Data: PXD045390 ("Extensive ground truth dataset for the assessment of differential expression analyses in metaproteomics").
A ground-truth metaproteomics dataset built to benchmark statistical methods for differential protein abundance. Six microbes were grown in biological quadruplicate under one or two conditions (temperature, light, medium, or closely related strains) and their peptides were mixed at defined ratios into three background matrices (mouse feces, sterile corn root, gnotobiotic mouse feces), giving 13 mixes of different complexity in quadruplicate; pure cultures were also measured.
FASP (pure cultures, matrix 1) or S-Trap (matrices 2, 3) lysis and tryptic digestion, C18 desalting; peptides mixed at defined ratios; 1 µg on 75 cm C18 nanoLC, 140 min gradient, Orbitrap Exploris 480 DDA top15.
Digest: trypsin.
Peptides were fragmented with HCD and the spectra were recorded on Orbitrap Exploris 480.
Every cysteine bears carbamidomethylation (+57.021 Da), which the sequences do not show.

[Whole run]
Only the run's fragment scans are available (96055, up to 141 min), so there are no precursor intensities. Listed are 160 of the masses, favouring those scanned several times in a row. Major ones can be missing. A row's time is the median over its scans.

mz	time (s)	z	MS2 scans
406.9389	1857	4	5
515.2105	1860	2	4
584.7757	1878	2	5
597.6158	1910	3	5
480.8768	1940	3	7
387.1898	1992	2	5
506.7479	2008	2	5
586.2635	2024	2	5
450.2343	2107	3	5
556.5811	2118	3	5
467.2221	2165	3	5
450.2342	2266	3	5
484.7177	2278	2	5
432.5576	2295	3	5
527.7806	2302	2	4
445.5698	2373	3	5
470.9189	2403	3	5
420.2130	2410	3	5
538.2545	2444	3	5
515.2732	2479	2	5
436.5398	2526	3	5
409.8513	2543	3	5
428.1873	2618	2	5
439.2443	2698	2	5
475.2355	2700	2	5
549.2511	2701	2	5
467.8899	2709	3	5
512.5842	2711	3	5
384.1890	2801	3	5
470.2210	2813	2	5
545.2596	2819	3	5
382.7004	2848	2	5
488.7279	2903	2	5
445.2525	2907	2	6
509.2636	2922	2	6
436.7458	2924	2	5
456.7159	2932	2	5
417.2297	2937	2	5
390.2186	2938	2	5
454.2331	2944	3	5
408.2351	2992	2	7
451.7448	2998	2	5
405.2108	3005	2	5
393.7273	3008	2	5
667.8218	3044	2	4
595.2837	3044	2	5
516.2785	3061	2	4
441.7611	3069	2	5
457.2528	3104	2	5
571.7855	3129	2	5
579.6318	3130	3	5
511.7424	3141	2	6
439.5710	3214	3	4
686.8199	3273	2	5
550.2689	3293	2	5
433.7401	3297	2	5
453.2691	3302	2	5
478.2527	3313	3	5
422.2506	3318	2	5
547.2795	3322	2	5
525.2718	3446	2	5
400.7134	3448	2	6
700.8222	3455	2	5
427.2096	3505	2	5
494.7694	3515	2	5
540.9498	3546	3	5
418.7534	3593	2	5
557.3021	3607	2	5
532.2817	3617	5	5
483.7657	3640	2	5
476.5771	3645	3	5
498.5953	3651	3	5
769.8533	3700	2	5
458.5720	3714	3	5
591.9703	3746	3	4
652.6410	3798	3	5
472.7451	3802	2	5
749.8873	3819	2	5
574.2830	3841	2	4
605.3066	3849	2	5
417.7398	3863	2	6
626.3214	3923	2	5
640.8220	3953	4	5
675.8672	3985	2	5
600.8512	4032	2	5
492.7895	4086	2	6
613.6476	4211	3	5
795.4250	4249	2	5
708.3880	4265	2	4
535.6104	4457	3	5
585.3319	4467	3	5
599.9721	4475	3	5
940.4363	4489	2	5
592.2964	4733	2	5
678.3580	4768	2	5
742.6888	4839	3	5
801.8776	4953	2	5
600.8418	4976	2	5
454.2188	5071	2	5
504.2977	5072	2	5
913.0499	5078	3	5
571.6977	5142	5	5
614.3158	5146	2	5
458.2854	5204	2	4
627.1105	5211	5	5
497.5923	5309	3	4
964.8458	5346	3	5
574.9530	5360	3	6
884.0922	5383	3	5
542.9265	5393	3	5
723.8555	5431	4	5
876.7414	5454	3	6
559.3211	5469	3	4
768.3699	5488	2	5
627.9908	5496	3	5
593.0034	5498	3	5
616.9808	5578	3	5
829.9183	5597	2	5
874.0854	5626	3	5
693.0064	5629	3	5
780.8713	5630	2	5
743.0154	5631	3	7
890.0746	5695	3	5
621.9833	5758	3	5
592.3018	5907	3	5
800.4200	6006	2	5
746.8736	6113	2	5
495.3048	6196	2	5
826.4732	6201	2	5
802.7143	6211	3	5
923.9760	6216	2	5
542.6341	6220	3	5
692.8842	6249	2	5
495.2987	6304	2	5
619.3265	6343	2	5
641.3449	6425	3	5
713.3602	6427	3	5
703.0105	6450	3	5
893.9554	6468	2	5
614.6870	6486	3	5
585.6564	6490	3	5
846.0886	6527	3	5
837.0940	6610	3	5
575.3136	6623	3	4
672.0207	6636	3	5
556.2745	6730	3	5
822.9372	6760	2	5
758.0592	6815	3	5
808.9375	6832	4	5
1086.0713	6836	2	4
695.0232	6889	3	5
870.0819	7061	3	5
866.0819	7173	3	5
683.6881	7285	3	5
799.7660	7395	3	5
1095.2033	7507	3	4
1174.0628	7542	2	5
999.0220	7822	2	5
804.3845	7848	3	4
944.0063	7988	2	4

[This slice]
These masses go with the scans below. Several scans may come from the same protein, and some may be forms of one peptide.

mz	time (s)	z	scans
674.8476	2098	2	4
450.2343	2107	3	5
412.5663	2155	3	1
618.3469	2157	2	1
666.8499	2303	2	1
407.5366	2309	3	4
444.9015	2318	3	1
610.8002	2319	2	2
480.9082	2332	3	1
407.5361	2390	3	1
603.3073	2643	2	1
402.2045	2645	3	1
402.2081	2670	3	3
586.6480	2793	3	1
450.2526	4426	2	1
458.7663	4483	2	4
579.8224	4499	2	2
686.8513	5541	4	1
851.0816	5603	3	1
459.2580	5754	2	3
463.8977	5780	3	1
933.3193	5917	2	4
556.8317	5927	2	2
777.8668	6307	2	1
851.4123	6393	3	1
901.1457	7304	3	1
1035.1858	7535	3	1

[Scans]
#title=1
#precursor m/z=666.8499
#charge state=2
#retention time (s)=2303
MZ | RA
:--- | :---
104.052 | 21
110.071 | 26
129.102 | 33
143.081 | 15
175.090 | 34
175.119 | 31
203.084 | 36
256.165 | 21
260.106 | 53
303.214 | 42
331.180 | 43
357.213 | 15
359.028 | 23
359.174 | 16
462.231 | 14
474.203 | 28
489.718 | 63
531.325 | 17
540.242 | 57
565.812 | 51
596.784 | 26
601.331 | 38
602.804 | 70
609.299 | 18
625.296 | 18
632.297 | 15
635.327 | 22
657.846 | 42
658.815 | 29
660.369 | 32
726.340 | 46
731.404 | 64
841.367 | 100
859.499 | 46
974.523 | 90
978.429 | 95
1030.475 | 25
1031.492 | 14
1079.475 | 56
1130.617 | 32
Plausible peptides:
* MAGVDKAEIDRK (99%)
Source protein: ATP-binding component of mannitol ABC transport protein (RL4215, Q1MBH9, Rhizobium johnstonii)
Labelled peaks:
104.052,immonium M
129.102,y1-H2O+
175.090,a2+
203.084,b2+
260.106,b3+
303.214,y2+
331.180,a4+
359.174,b4+
474.203,b5+
531.325,y4+
565.812,y10++
601.331,y11++
657.846,p-H2O++
660.369,y5+
731.404,y6+
859.499,y7+
974.523,y8+
1130.617,y10+
Probably co-isolated: AALTHDTYSAER, 2+, precursor 667.82. Ions: b2+ 143.081, y1+ 175.119, b3+ 256.165, b4+ 357.213, y4+ 462.231, b6+ 609.299, y5+ 625.296, y6+ 726.340, y7+ 841.367, y8+ 978.429, y9+ 1079.475

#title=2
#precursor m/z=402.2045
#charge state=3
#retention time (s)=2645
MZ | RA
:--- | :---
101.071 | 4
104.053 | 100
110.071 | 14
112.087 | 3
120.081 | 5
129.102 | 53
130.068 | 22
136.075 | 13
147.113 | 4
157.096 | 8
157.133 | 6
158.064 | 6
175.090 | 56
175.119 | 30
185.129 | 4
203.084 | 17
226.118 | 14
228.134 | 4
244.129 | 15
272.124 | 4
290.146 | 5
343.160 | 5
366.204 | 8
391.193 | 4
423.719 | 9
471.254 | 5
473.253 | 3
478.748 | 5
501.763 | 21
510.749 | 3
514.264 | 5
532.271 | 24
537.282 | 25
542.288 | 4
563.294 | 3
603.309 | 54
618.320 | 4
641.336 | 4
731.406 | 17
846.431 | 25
Compared with scan 1, the neutral mass is about 128.09 Da lighter. Recurring here: scan 1's b2+. Moved by the same mass: scan 1's y2+ to 175.119 (y1+ here), y5+ to 532.271 (y4+ here), y6+ to 603.309 (y5+ here), y7+ to 731.406 (y6+ here), y8+ to 846.431 (y7+ here).
Plausible peptides:
* MAGVDKAEIDR (99%)
Source protein: ATP-binding component of mannitol ABC transport protein (RL4215, Q1MBH9, Rhizobium johnstonii)
Labelled peaks:
104.053,immonium M
112.087,immonium R-NH3
129.102,int. GV-CO
157.096,int. GV
175.090,a2+
175.119,y1+
203.084,b2+
228.134,int. AGV
244.129,int. DK
272.124,int. GVD
290.146,y2+
343.160,int. AGVD
366.204,y6++
423.719,y7++
473.253,y8++
501.763,y9++
514.264,y4-H2O+
532.271,y4+
537.282,y10++
603.309,y5+
731.406,y6+
846.431,y7+

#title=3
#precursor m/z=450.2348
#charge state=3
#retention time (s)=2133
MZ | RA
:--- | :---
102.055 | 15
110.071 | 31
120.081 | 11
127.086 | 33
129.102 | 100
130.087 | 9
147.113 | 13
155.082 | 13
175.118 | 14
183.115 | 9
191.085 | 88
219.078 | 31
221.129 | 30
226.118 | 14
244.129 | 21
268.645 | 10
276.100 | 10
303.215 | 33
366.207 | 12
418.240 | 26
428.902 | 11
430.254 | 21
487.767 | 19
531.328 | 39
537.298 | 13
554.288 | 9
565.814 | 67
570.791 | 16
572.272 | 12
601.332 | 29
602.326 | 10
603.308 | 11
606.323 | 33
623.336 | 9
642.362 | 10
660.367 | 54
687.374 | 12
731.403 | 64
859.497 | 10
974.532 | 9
Compared with scan 1, the neutral mass is about 16.00 Da heavier. Recurring here: scan 1's y2+, y4+, y5+, y6+, y7+, y8+, y10++ and y11++. Shifted by that mass: that scan's b2+ to 219.078, b3+ to 276.100.
Plausible peptides:
* M(+15.99)AGVDKAEIDRK (99%)
Source protein: ATP-binding component of mannitol ABC transport protein (RL4215, Q1MBH9, Rhizobium johnstonii)
Labelled peaks:
102.055,immonium E
129.102,y1-H2O+
130.087,y1-NH3+
147.113,y1+
155.082,b2-CH4SO+
191.085,a2+
219.078,b2+
244.129,int. DK
276.100,b3+
303.215,y2+
366.207,y6++
418.240,y3+
428.902,p-CH4SO+++
430.254,y7++
487.767,y8++
531.328,y4+
537.298,y9++
565.814,y10++
601.332,y11++
642.362,y5-H2O+
660.367,y5+
731.403,y6+
859.497,y7+
974.532,y8+

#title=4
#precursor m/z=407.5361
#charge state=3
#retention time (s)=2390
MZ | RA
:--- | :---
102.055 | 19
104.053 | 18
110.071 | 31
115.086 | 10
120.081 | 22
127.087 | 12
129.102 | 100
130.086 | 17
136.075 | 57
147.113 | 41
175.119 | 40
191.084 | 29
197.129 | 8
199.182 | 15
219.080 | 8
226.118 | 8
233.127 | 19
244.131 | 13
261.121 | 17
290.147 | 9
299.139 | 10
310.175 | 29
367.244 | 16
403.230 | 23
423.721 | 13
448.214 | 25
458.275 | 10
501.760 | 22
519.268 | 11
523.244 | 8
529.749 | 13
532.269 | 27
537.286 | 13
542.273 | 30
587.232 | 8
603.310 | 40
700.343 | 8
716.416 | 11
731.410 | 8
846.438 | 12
Compared with scan 2, the neutral mass is about 15.99 Da heavier. Recurring here: scan 2's y2+, y4+, y5+, y6+, y7+, y7++, y9++ and y10++. Shifted by that mass: that scan's b2+ to 219.080.
Plausible peptides:
* M(+15.99)AGVDKAEIDR (99%)
Source protein: ATP-binding component of mannitol ABC transport protein (RL4215, Q1MBH9, Rhizobium johnstonii)
Labelled peaks:
102.055,immonium E
104.053,immonium M
175.119,y1+
191.084,a2+
219.080,b2+
290.147,y2+
403.230,y3+
423.721,y7++
501.760,y9++
532.269,y4+
537.286,y10++
603.310,y5+
731.410,y6+
846.438,y7+

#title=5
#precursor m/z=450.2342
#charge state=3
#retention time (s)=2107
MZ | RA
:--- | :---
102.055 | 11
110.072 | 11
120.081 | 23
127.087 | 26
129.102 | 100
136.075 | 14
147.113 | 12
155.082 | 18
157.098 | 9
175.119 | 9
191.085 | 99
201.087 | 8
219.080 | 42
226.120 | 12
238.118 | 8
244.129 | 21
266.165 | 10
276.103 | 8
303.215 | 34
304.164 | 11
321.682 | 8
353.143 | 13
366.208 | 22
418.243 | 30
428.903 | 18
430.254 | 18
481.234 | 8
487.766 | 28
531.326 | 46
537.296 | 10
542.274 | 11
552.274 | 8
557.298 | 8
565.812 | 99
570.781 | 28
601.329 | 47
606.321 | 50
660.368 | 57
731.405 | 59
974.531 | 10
Same precursor as scan 3 and at about the same time. The peaks in common include that scan's y6+, y6++, y7++, y8+, y8++, y9++, y10++ and y11++.
Plausible peptides:
* M(+15.99)AGVDKAEIDRK (99%)
Source protein: ATP-binding component of mannitol ABC transport protein (RL4215, Q1MBH9, Rhizobium johnstonii)
Labelled peaks:
102.055,immonium E
129.102,y1-H2O+
147.113,y1+
155.082,b2-CH4SO+
157.098,int. GV
191.085,a2+
201.087,int. AE
219.080,b2+
244.129,int. DK
266.165,y4++
276.103,b3+
303.215,y2+
321.682,y5-H2O++
366.208,y6++
418.243,y3+
428.903,p-CH4SO+++
430.254,y7++
487.766,y8++
531.326,y4+
537.296,y9++
557.298,y10-NH3++
565.812,y10++
601.329,y11++
660.368,y5+
731.405,y6+
974.531,y8+

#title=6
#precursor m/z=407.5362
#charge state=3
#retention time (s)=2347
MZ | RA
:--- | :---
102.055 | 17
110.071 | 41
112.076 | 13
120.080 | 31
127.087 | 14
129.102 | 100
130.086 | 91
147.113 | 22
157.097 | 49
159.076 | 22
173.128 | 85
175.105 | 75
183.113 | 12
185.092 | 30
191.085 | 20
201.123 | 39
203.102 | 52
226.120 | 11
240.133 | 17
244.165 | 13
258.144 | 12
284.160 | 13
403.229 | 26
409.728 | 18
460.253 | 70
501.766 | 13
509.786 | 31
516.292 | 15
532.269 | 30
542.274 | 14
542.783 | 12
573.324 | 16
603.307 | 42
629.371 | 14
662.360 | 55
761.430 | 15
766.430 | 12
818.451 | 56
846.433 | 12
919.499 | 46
Same precursor as scan 4. Shared peaks include scan 4's y3+, y4+, y5+, y7+ and y9++.
Plausible peptides:
* M(+15.99)AGVDKAEIDR (90%)
Source protein: ATP-binding component of mannitol ABC transport protein (RL4215, Q1MBH9, Rhizobium johnstonii)
Labelled peaks:
102.055,immonium E
191.085,a2+
403.229,y3+
501.766,y9++
532.269,y4+
603.307,y5+
846.433,y7+

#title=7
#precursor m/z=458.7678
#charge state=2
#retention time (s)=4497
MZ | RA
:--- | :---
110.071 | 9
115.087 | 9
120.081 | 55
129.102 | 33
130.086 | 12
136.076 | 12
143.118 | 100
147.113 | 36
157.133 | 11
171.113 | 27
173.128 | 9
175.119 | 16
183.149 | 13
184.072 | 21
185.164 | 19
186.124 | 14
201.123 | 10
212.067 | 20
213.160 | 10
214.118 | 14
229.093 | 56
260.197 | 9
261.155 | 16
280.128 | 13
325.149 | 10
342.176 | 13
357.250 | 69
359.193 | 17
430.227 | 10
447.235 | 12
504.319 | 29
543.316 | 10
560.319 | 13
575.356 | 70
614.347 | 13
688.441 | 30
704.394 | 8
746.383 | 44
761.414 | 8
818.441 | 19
Plausible peptides:
* NNIAFPLK (99%)
Source protein: ATP-binding component of mannitol ABC transport protein (RL4215, Q1MBH9, Rhizobium johnstonii)
Labelled peaks:
120.081,immonium F
129.102,y1-H2O+
130.086,y1-NH3+
147.113,y1+
212.067,b2-NH3+
229.093,b2+
260.197,y2+
325.149,b3-NH3+
342.176,b3+
357.250,y3+
504.319,y4+
575.356,y5+
688.441,y6+

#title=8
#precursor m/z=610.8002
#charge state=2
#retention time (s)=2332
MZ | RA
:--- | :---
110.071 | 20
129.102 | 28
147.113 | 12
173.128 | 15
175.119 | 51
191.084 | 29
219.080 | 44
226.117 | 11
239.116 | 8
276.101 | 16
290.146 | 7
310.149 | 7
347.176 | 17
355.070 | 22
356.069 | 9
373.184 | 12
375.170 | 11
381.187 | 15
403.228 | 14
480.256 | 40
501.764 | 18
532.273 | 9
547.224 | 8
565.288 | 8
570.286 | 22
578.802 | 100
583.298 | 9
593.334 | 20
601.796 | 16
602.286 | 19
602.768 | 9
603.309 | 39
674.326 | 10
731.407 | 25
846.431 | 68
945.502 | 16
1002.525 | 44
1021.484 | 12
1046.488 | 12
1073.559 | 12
The same neutral mass as scan 4, at another charge. The peaks in common include that scan's y1+, y2+, y3+, y4+, y5+, y6+, y7+ and y9++.
Plausible peptides:
* M(+15.99)AGVDKAEIDR (99%)
Source protein: ATP-binding component of mannitol ABC transport protein (RL4215, Q1MBH9, Rhizobium johnstonii)
Labelled peaks:
175.119,y1+
191.084,a2+
219.080,b2+
276.101,b3+
290.146,y2+
347.176,a4+
375.170,b4+
403.228,y3+
501.764,y9++
532.273,y4+
578.802,p-CH4SO++
601.796,p-H2O++
602.286,p-NH3++
603.309,y5+
731.407,y6+
846.431,y7+
945.502,y8+
1002.525,y9+
1046.488,b10+
1073.559,y10+

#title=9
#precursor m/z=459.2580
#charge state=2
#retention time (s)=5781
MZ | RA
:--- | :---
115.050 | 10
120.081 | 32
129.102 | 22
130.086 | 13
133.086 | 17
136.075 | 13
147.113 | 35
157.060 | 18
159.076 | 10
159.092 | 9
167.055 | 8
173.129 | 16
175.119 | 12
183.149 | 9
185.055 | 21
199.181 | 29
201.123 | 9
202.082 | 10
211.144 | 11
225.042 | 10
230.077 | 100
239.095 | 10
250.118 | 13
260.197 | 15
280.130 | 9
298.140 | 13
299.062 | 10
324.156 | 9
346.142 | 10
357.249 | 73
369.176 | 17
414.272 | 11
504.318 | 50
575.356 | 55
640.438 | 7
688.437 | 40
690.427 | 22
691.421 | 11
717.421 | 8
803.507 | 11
Relative to scan 7, the neutral mass is about 0.98 Da heavier. Shared peaks include that scan's y1+, y2+, y3+, y4+, y5+ and y6+. Shifted by that mass: scan 7's b2+ to 230.077.
Plausible peptides:
* NN(+0.98)IAFPLK (70%)
* N(+0.98)NIAFPLK (25%)
Source protein: ATP-binding component of mannitol ABC transport protein (RL4215, Q1MBH9, Rhizobium johnstonii)
Labelled peaks (top candidate):
120.081,immonium F
129.102,y1-H2O+
130.086,y1-NH3+
147.113,y1+
183.149,int. PL-CO
202.082,a2+
211.144,int. PL
230.077,b2+
260.197,y2+
357.249,y3+
504.318,y4+
575.356,y5+
688.437,y6+

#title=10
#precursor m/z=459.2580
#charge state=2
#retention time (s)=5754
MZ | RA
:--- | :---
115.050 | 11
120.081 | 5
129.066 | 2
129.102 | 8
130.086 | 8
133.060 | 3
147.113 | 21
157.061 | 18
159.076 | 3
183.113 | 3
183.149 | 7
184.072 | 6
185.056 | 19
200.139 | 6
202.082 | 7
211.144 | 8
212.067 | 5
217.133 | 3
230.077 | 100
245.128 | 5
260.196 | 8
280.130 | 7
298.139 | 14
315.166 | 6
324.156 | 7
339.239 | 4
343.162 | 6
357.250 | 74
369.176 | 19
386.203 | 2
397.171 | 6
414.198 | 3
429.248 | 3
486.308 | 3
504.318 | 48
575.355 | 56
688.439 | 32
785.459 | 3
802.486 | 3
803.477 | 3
Against scan 7, this peptide measures about 0.98 Da heavier. Shared peaks include scan 7's y1+, y2+, y3+, y4+, y5+ and y6+. Shifted by that mass: scan 7's b2+ to 230.077, b3+ to 343.162.
Plausible peptides:
* NN(+0.98)IAFPLK (60%)
* N(+0.98)NIAFPLK (40%)
Source protein: ATP-binding component of mannitol ABC transport protein (RL4215, Q1MBH9, Rhizobium johnstonii)
Labelled peaks (top candidate):
120.081,immonium F
129.102,y1-H2O+
130.086,y1-NH3+
147.113,y1+
183.149,int. PL-CO
202.082,a2+
211.144,int. PL
212.067,b2-H2O+
217.133,int. FP-CO
230.077,b2+
245.128,int. FP
260.196,y2+
315.166,a3+
339.239,y3-H2O+
343.162,b3+
357.250,y3+
386.203,a4+
397.171,b4-NH3+
414.198,b4+
429.248,int. IAFP
486.308,y4-H2O+
504.318,y4+
575.355,y5+
688.439,y6+

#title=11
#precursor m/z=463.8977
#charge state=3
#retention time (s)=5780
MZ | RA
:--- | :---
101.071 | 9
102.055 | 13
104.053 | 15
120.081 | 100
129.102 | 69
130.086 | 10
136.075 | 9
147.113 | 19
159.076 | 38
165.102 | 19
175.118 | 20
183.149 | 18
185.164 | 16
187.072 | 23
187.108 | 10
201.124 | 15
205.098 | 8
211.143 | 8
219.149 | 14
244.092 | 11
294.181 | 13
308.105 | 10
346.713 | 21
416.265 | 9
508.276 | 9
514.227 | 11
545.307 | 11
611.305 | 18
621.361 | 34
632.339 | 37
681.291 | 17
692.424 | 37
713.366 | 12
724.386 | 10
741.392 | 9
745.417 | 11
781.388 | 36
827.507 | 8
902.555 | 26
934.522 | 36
Plausible peptides:
* DAAQQMLSELQR (99%)
Source protein: Transmembrane protein (RL4326, Q1MB70, Rhizobium johnstonii)
Labelled peaks:
101.071,immonium Q
102.055,immonium E
104.053,immonium M
159.076,a2+
175.118,y1+
187.072,b2+
416.265,y3+
514.227,b5+
545.307,y4+
632.339,y5+
745.417,y6+

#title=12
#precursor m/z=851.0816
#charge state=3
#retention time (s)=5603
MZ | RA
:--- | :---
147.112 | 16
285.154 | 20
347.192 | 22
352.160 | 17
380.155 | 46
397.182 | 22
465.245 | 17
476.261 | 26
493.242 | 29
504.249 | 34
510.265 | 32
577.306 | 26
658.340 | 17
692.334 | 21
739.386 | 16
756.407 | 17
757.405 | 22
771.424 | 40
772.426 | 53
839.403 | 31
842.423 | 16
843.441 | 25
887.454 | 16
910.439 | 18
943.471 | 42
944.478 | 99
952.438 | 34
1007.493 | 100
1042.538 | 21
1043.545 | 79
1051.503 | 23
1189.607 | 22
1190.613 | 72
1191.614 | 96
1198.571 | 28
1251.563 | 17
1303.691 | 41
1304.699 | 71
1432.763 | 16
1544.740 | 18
Plausible peptides:
* NGLPHQPVTVQEDEPAFDTPFGR (99%)
Source protein: Transmembrane protein (RL4326, Q1MB70, Rhizobium johnstonii)
Labelled peaks:
285.154,b3+
476.261,y4+
504.249,y9++
577.306,y5+
692.334,y6+
839.403,y7+
843.441,b8+
910.439,y8+
1007.493,y9+
1251.563,y11+
1544.740,b14+
Probably co-isolated: GPNGALFVGDPEVVAEK, 2+, precursor 849.93. Ions: y1+ 147.112, y3+ 347.192, b5+ 397.182, b6+ 510.265, y7+ 771.424, y9+ 943.471, y10+ 1042.538, y11+ 1189.607

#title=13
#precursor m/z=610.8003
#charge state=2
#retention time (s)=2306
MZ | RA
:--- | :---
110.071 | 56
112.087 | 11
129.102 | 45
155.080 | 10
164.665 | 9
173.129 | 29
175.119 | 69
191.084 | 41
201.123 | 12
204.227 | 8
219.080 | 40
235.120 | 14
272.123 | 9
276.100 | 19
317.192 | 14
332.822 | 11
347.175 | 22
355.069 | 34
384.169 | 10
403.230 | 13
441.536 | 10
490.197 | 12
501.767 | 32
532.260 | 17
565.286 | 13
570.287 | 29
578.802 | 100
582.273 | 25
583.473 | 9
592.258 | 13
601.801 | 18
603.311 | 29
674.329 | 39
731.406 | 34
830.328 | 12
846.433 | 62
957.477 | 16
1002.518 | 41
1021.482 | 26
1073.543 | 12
The same precursor as scan 8 and at about the same time. Shared peaks include that scan's b3+, y1+, y3+, y5+, y6+, y7+, y9+ and y9++.
Plausible peptides:
* M(+15.99)AGVDKAEIDR (99%)
Source protein: ATP-binding component of mannitol ABC transport protein (RL4215, Q1MBH9, Rhizobium johnstonii)
Labelled peaks:
112.087,immonium R-NH3
155.080,b2-CH4SO+
175.119,y1+
191.084,a2+
219.080,b2+
272.123,int. GVD
276.100,b3+
403.230,y3+
490.197,b5+
501.767,y9++
578.802,p-CH4SO++
601.801,p-H2O++
603.311,y5+
731.406,y6+
846.433,y7+
1002.518,y9+

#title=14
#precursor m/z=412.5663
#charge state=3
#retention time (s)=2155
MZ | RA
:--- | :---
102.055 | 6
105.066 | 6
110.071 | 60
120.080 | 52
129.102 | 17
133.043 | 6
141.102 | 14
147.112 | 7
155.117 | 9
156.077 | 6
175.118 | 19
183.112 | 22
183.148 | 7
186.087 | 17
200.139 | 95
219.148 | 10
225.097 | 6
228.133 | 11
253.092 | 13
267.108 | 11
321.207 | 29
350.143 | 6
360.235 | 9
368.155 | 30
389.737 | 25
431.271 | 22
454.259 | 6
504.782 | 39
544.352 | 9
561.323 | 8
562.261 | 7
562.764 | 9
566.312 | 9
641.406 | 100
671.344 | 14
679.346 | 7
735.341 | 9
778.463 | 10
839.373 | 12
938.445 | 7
Plausible peptides:
* NLTEHPLAGKR (99%)
Source protein: Transmembrane protein (RL4326, Q1MB70, Rhizobium johnstonii)
Labelled peaks:
102.055,immonium E
110.071,immonium H
175.118,y1+
200.139,a2+
228.133,b2+
267.108,int. EH
321.207,y6++
350.143,int. TEH-H2O
360.235,y3+
368.155,int. TEH
389.737,y7++
431.271,y4+
454.259,y8++
504.782,y9++
544.352,y5+
561.323,y10++
641.406,y6+
778.463,y7+

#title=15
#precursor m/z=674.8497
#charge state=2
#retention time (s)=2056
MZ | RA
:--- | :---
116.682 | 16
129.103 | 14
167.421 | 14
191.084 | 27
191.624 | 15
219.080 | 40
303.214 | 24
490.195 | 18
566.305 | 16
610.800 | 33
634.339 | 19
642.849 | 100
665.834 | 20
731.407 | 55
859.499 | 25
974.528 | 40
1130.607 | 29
Same neutral mass as scan 3, at another charge. The peaks in common include that scan's b2+, y2+, y6+, y7+ and y8+.
Plausible peptides:
* M(+15.99)AGVDKAEIDRK (90%)
Source protein: ATP-binding component of mannitol ABC transport protein (RL4215, Q1MBH9, Rhizobium johnstonii)
Labelled peaks:
129.103,y1-H2O+
191.084,a2+
219.080,b2+
303.214,y2+
490.195,b5+
642.849,p-CH4SO++
731.407,y6+
859.499,y7+
974.528,y8+
1130.607,y10+

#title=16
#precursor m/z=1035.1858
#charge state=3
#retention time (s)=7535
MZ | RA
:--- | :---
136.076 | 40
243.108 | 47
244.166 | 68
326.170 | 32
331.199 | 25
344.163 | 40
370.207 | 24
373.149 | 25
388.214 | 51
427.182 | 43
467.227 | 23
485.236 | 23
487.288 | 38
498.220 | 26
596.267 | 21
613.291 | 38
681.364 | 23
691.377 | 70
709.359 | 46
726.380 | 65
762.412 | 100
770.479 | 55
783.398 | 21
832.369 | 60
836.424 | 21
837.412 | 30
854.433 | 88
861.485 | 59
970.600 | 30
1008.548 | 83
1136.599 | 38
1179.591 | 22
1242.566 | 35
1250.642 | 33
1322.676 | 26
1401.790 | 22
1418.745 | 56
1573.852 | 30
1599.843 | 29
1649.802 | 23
Plausible peptides:
* AGNIEQIGAPLDLYDDPANQFVAGFVGSPK (99%)
Source protein: a variant or close relative of ATP-binding component of mannitol ABC transport protein (RL4215, Q1MBH9, Rhizobium johnstonii)
Labelled peaks:
136.076,immonium Y
243.108,b3+
244.166,y2+
326.170,int. PLD
331.199,y3+
370.207,y4-H2O+
388.214,y4+
467.227,b5-H2O+
485.236,b5+
487.288,y5+
596.267,b6-NH3+
613.291,b6+
691.377,y7+
709.359,b7-NH3+
726.380,b7+
762.412,y8+
783.398,b8+
836.424,b9-H2O+
837.412,b9-NH3+
854.433,b9+
861.485,y9+
1008.548,y10+
1136.599,y11+
1179.591,b12+
1250.642,y12+
1418.745,y14+

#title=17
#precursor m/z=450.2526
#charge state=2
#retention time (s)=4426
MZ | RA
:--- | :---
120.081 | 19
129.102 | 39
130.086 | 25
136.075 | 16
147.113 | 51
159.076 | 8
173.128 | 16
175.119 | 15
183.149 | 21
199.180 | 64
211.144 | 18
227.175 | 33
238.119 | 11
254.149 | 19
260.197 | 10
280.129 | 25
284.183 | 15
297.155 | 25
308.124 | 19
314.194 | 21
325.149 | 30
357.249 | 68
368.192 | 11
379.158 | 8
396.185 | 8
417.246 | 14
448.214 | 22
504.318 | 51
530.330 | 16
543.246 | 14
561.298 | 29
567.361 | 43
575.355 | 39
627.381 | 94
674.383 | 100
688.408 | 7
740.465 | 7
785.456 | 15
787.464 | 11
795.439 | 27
Plausible peptides:
* NN(-17.03)IAFPLK (40%)
* N(-17.03)NIAFPLK (30%)
* something else (30%)
Source protein: ATP-binding component of mannitol ABC transport protein (RL4215, Q1MBH9, Rhizobium johnstonii), if the peptide is right
Labelled peaks (top candidate):
120.081,immonium F
129.102,y1-H2O+
130.086,y1-NH3+
147.113,y1+
260.197,y2+
297.155,a3+
308.124,b3-NH3+
325.149,b3+
357.249,y3+
368.192,a4+
379.158,b4-NH3+
396.185,b4+
504.318,y4+
575.355,y5+
785.456,y7+

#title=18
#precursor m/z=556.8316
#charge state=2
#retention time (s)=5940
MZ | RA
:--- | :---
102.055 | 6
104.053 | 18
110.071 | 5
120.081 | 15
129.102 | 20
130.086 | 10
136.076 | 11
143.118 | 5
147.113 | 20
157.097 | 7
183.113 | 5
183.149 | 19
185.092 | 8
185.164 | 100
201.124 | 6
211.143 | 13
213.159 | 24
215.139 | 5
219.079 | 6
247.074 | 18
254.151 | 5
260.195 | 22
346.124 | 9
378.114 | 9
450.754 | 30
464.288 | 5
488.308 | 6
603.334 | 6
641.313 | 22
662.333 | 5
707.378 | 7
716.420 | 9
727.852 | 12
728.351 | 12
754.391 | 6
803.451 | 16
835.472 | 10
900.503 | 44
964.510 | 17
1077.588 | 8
Plausible peptides:
* VIPSIDLDIK (99%)
Source protein: ATP-binding component of mannitol ABC transport protein (RL4215, Q1MBH9, Rhizobium johnstonii)
Labelled peaks:
129.102,y1-H2O+
130.086,y1-NH3+
147.113,y1+
157.097,int. PS-CO
183.113,int. SI-H2O
183.149,int. IP-CO
185.092,int. PS
185.164,a2+
201.124,int. SI
211.143,int. IP
213.159,b2+
260.195,y2+
450.754,y8++
488.308,y4+
603.334,y5+
641.313,int. PSIDLD
716.420,y6+
803.451,y7+
900.503,y8+

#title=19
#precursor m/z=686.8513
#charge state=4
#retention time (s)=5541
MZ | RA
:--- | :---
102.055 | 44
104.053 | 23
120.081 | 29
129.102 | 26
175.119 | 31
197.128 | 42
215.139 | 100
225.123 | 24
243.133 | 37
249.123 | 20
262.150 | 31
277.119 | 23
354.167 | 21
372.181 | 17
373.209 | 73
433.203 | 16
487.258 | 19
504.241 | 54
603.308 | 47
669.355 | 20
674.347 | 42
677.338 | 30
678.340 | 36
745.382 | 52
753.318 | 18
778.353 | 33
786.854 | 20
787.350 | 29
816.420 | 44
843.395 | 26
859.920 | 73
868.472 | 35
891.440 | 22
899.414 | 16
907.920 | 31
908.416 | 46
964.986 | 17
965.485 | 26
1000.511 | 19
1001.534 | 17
Plausible peptides:
* SPPHEMVLPSRPFNEPLAAAVAEER (90%)
Source protein: Transmembrane protein (RL4326, Q1MB70, Rhizobium johnstonii)
Labelled peaks:
102.055,immonium E
104.053,immonium M
120.081,immonium F
175.119,y1+
433.203,y3+
504.241,y4+
603.308,y5+
674.347,y6+
745.382,y7+
778.353,b7+
816.420,y8+
859.920,b15++
891.440,b8+
964.986,b17++
965.485,b17++ isotope
1000.511,b18++

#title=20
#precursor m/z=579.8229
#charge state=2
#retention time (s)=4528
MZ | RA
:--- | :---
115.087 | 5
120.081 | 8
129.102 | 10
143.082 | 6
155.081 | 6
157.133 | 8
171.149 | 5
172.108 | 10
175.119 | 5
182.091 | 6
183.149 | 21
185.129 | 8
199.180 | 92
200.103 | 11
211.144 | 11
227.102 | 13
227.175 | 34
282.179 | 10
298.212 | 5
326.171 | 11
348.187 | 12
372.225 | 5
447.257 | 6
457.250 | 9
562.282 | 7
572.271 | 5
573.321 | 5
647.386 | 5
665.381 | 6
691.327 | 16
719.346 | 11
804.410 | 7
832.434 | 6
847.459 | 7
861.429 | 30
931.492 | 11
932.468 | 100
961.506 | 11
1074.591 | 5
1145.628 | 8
Plausible peptides:
* LIAGLEDVSGGK (99%)
Source protein: ATP-binding component of mannitol ABC transport protein (RL4215, Q1MBH9, Rhizobium johnstonii)
Labelled peaks:
129.102,y1-H2O+
157.133,int. IA-CO
185.129,int. IA
199.180,a2+
227.175,b2+
298.212,b3+
348.187,y4+
447.257,y5+
562.282,y6+
691.327,y7+
804.410,y8+
861.429,y9+
932.468,y10+
Probably co-isolated: QAPIAIALNTNEVTKR, 3+, precursor 580.33. Ions: y1+ 175.119, b2+ 200.103, y7+ 847.459, y8+ 961.506, y9+ 1074.591, y10+ 1145.628

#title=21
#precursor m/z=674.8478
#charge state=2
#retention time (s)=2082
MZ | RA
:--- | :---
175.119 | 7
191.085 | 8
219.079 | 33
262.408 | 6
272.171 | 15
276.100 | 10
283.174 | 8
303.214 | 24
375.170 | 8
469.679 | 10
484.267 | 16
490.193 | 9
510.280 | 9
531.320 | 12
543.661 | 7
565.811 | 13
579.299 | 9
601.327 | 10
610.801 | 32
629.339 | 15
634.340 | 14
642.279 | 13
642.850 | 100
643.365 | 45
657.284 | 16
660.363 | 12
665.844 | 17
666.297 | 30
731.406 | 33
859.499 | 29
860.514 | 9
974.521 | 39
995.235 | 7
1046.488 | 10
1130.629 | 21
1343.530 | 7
Same neutral mass as scan 5, at another charge and at about the same time. The peaks in common include that scan's b3+, y2+, y4+, y5+, y6+, y8+, y10++ and y11++.
Plausible peptides:
* M(+15.99)AGVDKAEIDRK (99%)
Source protein: ATP-binding component of mannitol ABC transport protein (RL4215, Q1MBH9, Rhizobium johnstonii)
Labelled peaks:
191.085,a2+
219.079,b2+
276.100,b3+
303.214,y2+
375.170,b4+
490.193,b5+
531.320,y4+
565.811,y10++
601.327,y11++
642.850,p-CH4SO++
660.363,y5+
665.844,p-H2O++
731.406,y6+
859.499,y7+
974.521,y8+
1046.488,b10+
1130.629,y10+

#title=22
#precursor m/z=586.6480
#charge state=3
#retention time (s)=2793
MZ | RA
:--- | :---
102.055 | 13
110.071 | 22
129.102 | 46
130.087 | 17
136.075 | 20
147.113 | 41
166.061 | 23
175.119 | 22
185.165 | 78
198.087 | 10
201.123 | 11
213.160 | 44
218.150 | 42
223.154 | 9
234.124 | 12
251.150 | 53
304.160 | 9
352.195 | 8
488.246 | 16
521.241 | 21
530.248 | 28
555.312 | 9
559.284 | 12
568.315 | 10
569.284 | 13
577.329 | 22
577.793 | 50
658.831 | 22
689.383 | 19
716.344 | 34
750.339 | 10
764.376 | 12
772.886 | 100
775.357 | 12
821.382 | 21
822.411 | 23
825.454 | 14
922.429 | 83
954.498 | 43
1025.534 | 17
Plausible peptides:
* IVIDGRDATEKAPSER with an M+1 precursor (99%)
Source protein: ATP-binding component of mannitol ABC transport protein (RL4215, Q1MBH9, Rhizobium johnstonii)
Labelled peaks:
102.055,immonium E
175.119,y1+
185.165,a2+
213.160,b2+
304.160,y2+
488.246,y4+
559.284,y5+
658.831,y12++
716.344,y13++
764.376,y14-NH3++
772.886,y14++

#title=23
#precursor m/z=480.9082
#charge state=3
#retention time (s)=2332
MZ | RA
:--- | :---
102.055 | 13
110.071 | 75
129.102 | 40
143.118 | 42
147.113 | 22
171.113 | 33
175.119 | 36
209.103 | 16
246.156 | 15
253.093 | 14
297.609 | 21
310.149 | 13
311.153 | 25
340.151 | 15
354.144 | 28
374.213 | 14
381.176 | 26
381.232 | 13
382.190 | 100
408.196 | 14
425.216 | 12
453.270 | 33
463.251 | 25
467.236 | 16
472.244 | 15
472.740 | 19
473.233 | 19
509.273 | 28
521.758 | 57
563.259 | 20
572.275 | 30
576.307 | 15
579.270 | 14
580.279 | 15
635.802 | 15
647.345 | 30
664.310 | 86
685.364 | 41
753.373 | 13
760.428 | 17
Plausible peptides:
* LGNNPPQEMERR (90%)
Source protein: Transmembrane protein (RL4326, Q1MB70, Rhizobium johnstonii)
Labelled peaks:
102.055,immonium E
143.118,a2+
171.113,b2+
175.119,y1+
473.233,y7++
521.758,y8++
635.802,y10++
664.310,y11++

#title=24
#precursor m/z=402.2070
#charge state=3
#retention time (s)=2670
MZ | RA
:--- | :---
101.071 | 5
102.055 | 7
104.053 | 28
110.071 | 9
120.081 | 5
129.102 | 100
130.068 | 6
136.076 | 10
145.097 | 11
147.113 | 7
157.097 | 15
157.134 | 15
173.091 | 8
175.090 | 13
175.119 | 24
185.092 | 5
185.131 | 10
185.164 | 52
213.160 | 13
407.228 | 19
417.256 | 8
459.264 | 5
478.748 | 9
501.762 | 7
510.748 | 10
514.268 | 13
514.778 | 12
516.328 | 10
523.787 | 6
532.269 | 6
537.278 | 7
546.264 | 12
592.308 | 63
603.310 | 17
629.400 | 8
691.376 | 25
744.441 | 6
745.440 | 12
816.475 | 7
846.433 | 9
The same precursor as scan 2 and at about the same time. Shared peaks include scan 2's y1+, y4+, y5+, y7+, y9++ and y10++.
Plausible peptides:
* MAGVDKAEIDR (90%)
Source protein: ATP-binding component of mannitol ABC transport protein (RL4215, Q1MBH9, Rhizobium johnstonii)
Labelled peaks:
102.055,immonium E
104.053,immonium M
175.090,a2+
175.119,y1+
501.762,y9++
514.268,y4-H2O+
532.269,y4+
537.278,y10++
603.310,y5+
846.433,y7+

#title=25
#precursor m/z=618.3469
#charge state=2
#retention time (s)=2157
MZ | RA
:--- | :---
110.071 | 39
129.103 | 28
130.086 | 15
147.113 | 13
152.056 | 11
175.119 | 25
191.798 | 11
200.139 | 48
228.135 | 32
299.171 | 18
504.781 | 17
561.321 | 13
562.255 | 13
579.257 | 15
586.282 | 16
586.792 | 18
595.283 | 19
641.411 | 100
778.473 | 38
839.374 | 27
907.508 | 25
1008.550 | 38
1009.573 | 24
The same neutral mass as scan 14, at another charge and at about the same time. Recurring here: scan 14's b2+, y1+, y6+, y7+, y9++ and y10++.
Plausible peptides:
* NLTEHPLAGKR (99%)
Source protein: Transmembrane protein (RL4326, Q1MB70, Rhizobium johnstonii)
Labelled peaks:
110.071,immonium H
175.119,y1+
200.139,a2+
228.135,b2+
504.781,y9++
561.321,y10++
595.283,b5+
641.411,y6+
778.473,y7+
907.508,y8+
1008.550,y9+

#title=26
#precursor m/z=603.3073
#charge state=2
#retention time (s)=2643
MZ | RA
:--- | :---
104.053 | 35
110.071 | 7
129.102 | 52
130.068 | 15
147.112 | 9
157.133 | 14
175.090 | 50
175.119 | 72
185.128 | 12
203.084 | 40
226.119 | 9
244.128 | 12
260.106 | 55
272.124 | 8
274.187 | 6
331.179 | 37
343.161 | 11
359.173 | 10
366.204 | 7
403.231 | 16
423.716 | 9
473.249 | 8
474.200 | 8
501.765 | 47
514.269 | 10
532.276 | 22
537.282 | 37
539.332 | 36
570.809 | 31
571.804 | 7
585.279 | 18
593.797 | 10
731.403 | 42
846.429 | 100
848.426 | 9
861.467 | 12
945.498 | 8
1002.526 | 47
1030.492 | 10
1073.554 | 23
Plausible peptides:
* MAGVDKAEIDR with an M+1 precursor (99%)
Source protein: ATP-binding component of mannitol ABC transport protein (RL4215, Q1MBH9, Rhizobium johnstonii)
Labelled peaks:
104.053,immonium M
175.090,a2+
175.119,y1+
203.084,b2+
244.128,int. DK
260.106,b3+
272.124,int. GVD
331.179,a4+
343.161,int. AGVD
359.173,b4+
366.204,y6++
403.231,y3+
423.716,y7++
473.249,y8++
474.200,b5+
501.765,y9++
532.276,y4+
537.282,y10++
593.797,p-H2O++
731.403,y6+
846.429,y7+
945.498,y8+
1002.526,y9+
1030.492,b10+
1073.554,y10+

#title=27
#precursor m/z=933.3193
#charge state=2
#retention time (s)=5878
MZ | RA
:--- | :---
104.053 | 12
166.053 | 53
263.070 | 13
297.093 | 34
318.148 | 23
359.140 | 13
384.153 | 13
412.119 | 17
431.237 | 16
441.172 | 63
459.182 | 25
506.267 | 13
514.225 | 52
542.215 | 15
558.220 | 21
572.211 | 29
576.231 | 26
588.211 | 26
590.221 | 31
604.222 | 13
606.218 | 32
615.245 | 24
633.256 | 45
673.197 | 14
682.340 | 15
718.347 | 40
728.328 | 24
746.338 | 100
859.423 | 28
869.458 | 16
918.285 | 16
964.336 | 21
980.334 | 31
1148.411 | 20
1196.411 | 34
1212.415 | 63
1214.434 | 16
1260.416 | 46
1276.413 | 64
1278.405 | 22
Plausible peptides: unassigned

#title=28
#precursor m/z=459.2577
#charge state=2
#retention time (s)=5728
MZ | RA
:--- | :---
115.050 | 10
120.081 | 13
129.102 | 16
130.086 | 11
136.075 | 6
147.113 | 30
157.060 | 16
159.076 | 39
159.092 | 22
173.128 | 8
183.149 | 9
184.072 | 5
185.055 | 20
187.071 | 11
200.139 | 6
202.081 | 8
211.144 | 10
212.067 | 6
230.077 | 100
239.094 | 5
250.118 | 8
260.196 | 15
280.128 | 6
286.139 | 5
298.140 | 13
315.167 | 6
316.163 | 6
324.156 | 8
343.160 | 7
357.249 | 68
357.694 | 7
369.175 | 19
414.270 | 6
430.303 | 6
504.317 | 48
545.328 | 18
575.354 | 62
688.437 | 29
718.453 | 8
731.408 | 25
Against scan 7, the neutral mass is about 0.98 Da heavier. Shared peaks include that scan's y1+, y2+, y3+, y4+, y5+ and y6+. Shifted by that mass: scan 7's b2+ to 230.077, b3+ to 343.160.
Plausible peptides:
* NN(+0.98)IAFPLK (55%)
* N(+0.98)NIAFPLK (45%)
Source protein: ATP-binding component of mannitol ABC transport protein (RL4215, Q1MBH9, Rhizobium johnstonii)
Labelled peaks (top candidate):
120.081,immonium F
129.102,y1-H2O+
130.086,y1-NH3+
147.113,y1+
183.149,int. PL-CO
202.081,a2+
211.144,int. PL
212.067,b2-H2O+
230.077,b2+
260.196,y2+
315.167,a3+
316.163,int. AFP
343.160,b3+
357.249,y3+
504.317,y4+
575.354,y5+
688.437,y6+

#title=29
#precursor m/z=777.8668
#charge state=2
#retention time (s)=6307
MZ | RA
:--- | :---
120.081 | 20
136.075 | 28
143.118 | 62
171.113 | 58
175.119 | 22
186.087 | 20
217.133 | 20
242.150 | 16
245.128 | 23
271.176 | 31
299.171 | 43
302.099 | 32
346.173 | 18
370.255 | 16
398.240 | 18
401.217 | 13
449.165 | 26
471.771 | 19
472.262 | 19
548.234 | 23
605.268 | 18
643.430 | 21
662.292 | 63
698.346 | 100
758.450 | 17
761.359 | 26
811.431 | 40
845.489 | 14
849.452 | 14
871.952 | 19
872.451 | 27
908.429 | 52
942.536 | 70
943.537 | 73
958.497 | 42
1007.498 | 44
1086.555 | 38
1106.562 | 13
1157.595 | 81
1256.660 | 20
Plausible peptides:
* DGEFVVFVGPSGCGK (99%)
Source protein: ATP-binding component of mannitol ABC transport protein (RL4215, Q1MBH9, Rhizobium johnstonii)
Labelled peaks:
120.081,immonium F
302.099,b3+
401.217,int. FVGP
449.165,b4+
548.234,b5+
605.268,y6+
662.292,y7+
761.359,y8+
908.429,y9+
1007.498,y10+
1106.562,y11+
Probably co-isolated: AGGLVAQFLPEAPER, 2+, precursor 777.92. Ions: y1+ 175.119, b3+ 186.087, b4+ 299.171, b5+ 398.240, y6+ 698.346, y7+ 811.431, y8+ 958.497, y9+ 1086.555, y10+ 1157.595, y11+ 1256.660

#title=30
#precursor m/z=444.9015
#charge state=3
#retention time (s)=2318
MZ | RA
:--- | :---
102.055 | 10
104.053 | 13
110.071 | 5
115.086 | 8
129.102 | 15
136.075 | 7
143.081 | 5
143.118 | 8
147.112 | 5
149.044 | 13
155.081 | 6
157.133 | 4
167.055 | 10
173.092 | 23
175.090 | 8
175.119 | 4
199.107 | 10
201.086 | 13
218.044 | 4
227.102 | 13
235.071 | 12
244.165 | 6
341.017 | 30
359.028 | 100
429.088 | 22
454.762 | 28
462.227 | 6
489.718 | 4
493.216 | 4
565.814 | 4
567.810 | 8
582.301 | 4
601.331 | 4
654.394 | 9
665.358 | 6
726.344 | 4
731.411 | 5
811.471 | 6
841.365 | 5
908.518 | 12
Same neutral mass as scan 1, in a different charge state and at about the same time. Recurring here: that scan's y6+, y10++ and y11++.
Plausible peptides:
* MAGVDKAEIDRK (90%)
Source protein: ATP-binding component of mannitol ABC transport protein (RL4215, Q1MBH9, Rhizobium johnstonii)
Labelled peaks:
102.055,immonium E
104.053,immonium M
129.102,y1-H2O+
147.112,y1+
175.090,a2+
565.814,y10++
601.331,y11++
731.411,y6+

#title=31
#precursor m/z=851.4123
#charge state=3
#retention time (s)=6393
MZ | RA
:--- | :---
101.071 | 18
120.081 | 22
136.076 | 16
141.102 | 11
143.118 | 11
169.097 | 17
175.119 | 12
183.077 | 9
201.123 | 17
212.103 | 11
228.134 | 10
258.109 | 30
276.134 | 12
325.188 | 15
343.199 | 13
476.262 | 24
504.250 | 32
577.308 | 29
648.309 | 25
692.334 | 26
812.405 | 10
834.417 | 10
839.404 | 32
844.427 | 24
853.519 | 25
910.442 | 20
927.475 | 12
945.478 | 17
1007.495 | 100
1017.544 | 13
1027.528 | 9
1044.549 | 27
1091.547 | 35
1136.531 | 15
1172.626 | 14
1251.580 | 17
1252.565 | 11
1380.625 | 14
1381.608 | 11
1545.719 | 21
Against scan 12, the neutral mass is about 0.99 Da heavier. Shared peaks include that scan's y4+, y5+, y6+, y7+, y8+, y9+ and y9++. Shifted by that mass: scan 12's b8+ to 844.427, b14+ to 1545.719.
Plausible peptides:
* N(+0.98)GLPHQPVTVQEDEPAFDTPFGR (85%)
* something else (15%)
Source protein: Transmembrane protein (RL4326, Q1MB70, Rhizobium johnstonii)
Labelled peaks:
101.071,immonium Q
120.081,immonium F
141.102,int. PA-CO
169.097,int. PA
175.119,y1+
201.123,int. VT
228.134,int. VQ
258.109,int. QE
325.188,int. QPV
476.262,y4+
504.250,y9++
577.308,y5+
648.309,b6+
692.334,y6+
839.404,y7+
844.427,b8+
910.442,y8+
927.475,b9-H2O+
945.478,b9+
1007.495,y9+
1027.528,b10-NH3+
1044.549,b10+
1136.531,y10+
1545.719,b14+

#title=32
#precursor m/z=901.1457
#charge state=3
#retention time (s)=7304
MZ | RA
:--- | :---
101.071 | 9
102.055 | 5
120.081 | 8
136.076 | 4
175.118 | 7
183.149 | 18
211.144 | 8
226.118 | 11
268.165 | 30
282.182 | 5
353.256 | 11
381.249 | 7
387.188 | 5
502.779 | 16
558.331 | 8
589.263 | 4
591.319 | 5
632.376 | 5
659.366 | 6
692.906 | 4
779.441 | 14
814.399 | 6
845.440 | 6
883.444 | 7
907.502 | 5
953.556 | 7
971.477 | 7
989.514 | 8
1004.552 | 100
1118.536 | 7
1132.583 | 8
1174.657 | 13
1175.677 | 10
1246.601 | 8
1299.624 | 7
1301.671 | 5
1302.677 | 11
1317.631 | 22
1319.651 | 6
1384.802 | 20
Plausible peptides:
* APIYLTADGSEQAPIGIPQFSGLTVR (99%)
Source protein: Transmembrane protein (RL4326, Q1MB70, Rhizobium johnstonii)
Labelled peaks:
101.071,immonium Q
102.055,immonium E
120.081,immonium F
136.076,immonium Y
175.118,y1+
183.149,int. PI-CO
211.144,int. PI
226.118,int. PQ
268.165,int. PIG
282.182,b3+
381.249,int. PIGI
502.779,y9++
558.331,b5+
632.376,y6+
659.366,b6+
692.906,y13++
779.441,y7+
845.440,b8+
907.502,y8+
971.477,b10-H2O+
1004.552,y9+
1118.536,b11+
1174.657,y11+
1246.601,b12+
1299.624,b13-H2O+
1317.631,b13+
1384.802,y13+

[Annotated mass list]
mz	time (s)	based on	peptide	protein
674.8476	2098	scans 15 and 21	M(+15.99)AGVDKAEIDRK	ATP-binding component of mannitol ABC transport protein (Q1MBH9)
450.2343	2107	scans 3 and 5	M(+15.99)AGVDKAEIDRK	ATP-binding component of mannitol ABC transport protein (Q1MBH9)
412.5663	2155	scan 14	NLTEHPLAGKR	Transmembrane protein (Q1MB70)
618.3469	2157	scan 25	NLTEHPLAGKR	Transmembrane protein (Q1MB70)
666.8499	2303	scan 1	MAGVDKAEIDRK	ATP-binding component of mannitol ABC transport protein (Q1MBH9)
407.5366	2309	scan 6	M(+15.99)AGVDKAEIDR	ATP-binding component of mannitol ABC transport protein (Q1MBH9)
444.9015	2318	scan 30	MAGVDKAEIDRK	ATP-binding component of mannitol ABC transport protein (Q1MBH9)
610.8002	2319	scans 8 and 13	M(+15.99)AGVDKAEIDR	ATP-binding component of mannitol ABC transport protein (Q1MBH9)
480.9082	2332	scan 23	LGNNPPQEMERR	Transmembrane protein (Q1MB70)
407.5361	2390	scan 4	M(+15.99)AGVDKAEIDR	ATP-binding component of mannitol ABC transport protein (Q1MBH9)
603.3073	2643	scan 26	MAGVDKAEIDR with an M+1 precursor	ATP-binding component of mannitol ABC transport protein (Q1MBH9)
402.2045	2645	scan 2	MAGVDKAEIDR	ATP-binding component of mannitol ABC transport protein (Q1MBH9)
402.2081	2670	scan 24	MAGVDKAEIDR	ATP-binding component of mannitol ABC transport protein (Q1MBH9)
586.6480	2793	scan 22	IVIDGRDATEKAPSER with an M+1 precursor	ATP-binding component of mannitol ABC transport protein (Q1MBH9)
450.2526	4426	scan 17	NN(-17.03)IAFPLK (only a guess)	ATP-binding component of mannitol ABC transport protein (Q1MBH9), if the peptide is right
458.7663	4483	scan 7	NNIAFPLK	ATP-binding component of mannitol ABC transport protein (Q1MBH9)
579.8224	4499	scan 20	LIAGLEDVSGGK	ATP-binding component of mannitol ABC transport protein (Q1MBH9)
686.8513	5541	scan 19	SPPHEMVLPSRPFNEPLAAAVAEER	Transmembrane protein (Q1MB70)
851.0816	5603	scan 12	NGLPHQPVTVQEDEPAFDTPFGR	Transmembrane protein (Q1MB70)
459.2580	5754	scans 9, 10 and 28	NN(+0.98)IAFPLK (site uncertain)	ATP-binding component of mannitol ABC transport protein (Q1MBH9)
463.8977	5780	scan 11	DAAQQMLSELQR	Transmembrane protein (Q1MB70)
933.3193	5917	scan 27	unassigned	-
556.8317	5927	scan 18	VIPSIDLDIK	ATP-binding component of mannitol ABC transport protein (Q1MBH9)
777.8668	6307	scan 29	DGEFVVFVGPSGCGK	ATP-binding component of mannitol ABC transport protein (Q1MBH9)
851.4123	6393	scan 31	N(+0.98)GLPHQPVTVQEDEPAFDTPFGR	Transmembrane protein (Q1MB70)
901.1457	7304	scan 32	APIYLTADGSEQAPIGIPQFSGLTVR	Transmembrane protein (Q1MB70)
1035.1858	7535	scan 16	AGNIEQIGAPLDLYDDPANQFVAGFVGSPK	a variant or close relative of ATP-binding component of mannitol ABC transport protein (Q1MBH9)

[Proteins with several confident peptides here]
- Scans 1, 2, 3, 4, 5, 6, 7, 8, 9, 10, 13, 15, 16, 18, 20, 21, 22, 24, 26, 28, 29 and 30: 8 peptides of ATP-binding component of mannitol ABC transport protein (RL4215, Q1MBH9, Rhizobium johnstonii) or of its close relatives. Scan 17 may belong here too.
- Scans 11, 12, 14, 19, 23, 25, 31 and 32: 6 peptides of Transmembrane protein (RL4326, Q1MB70, Rhizobium johnstonii). These scans cover residues 106-128, 217-242, 396-406, 423-447, 605-616 and 863-874 of its 883 residues.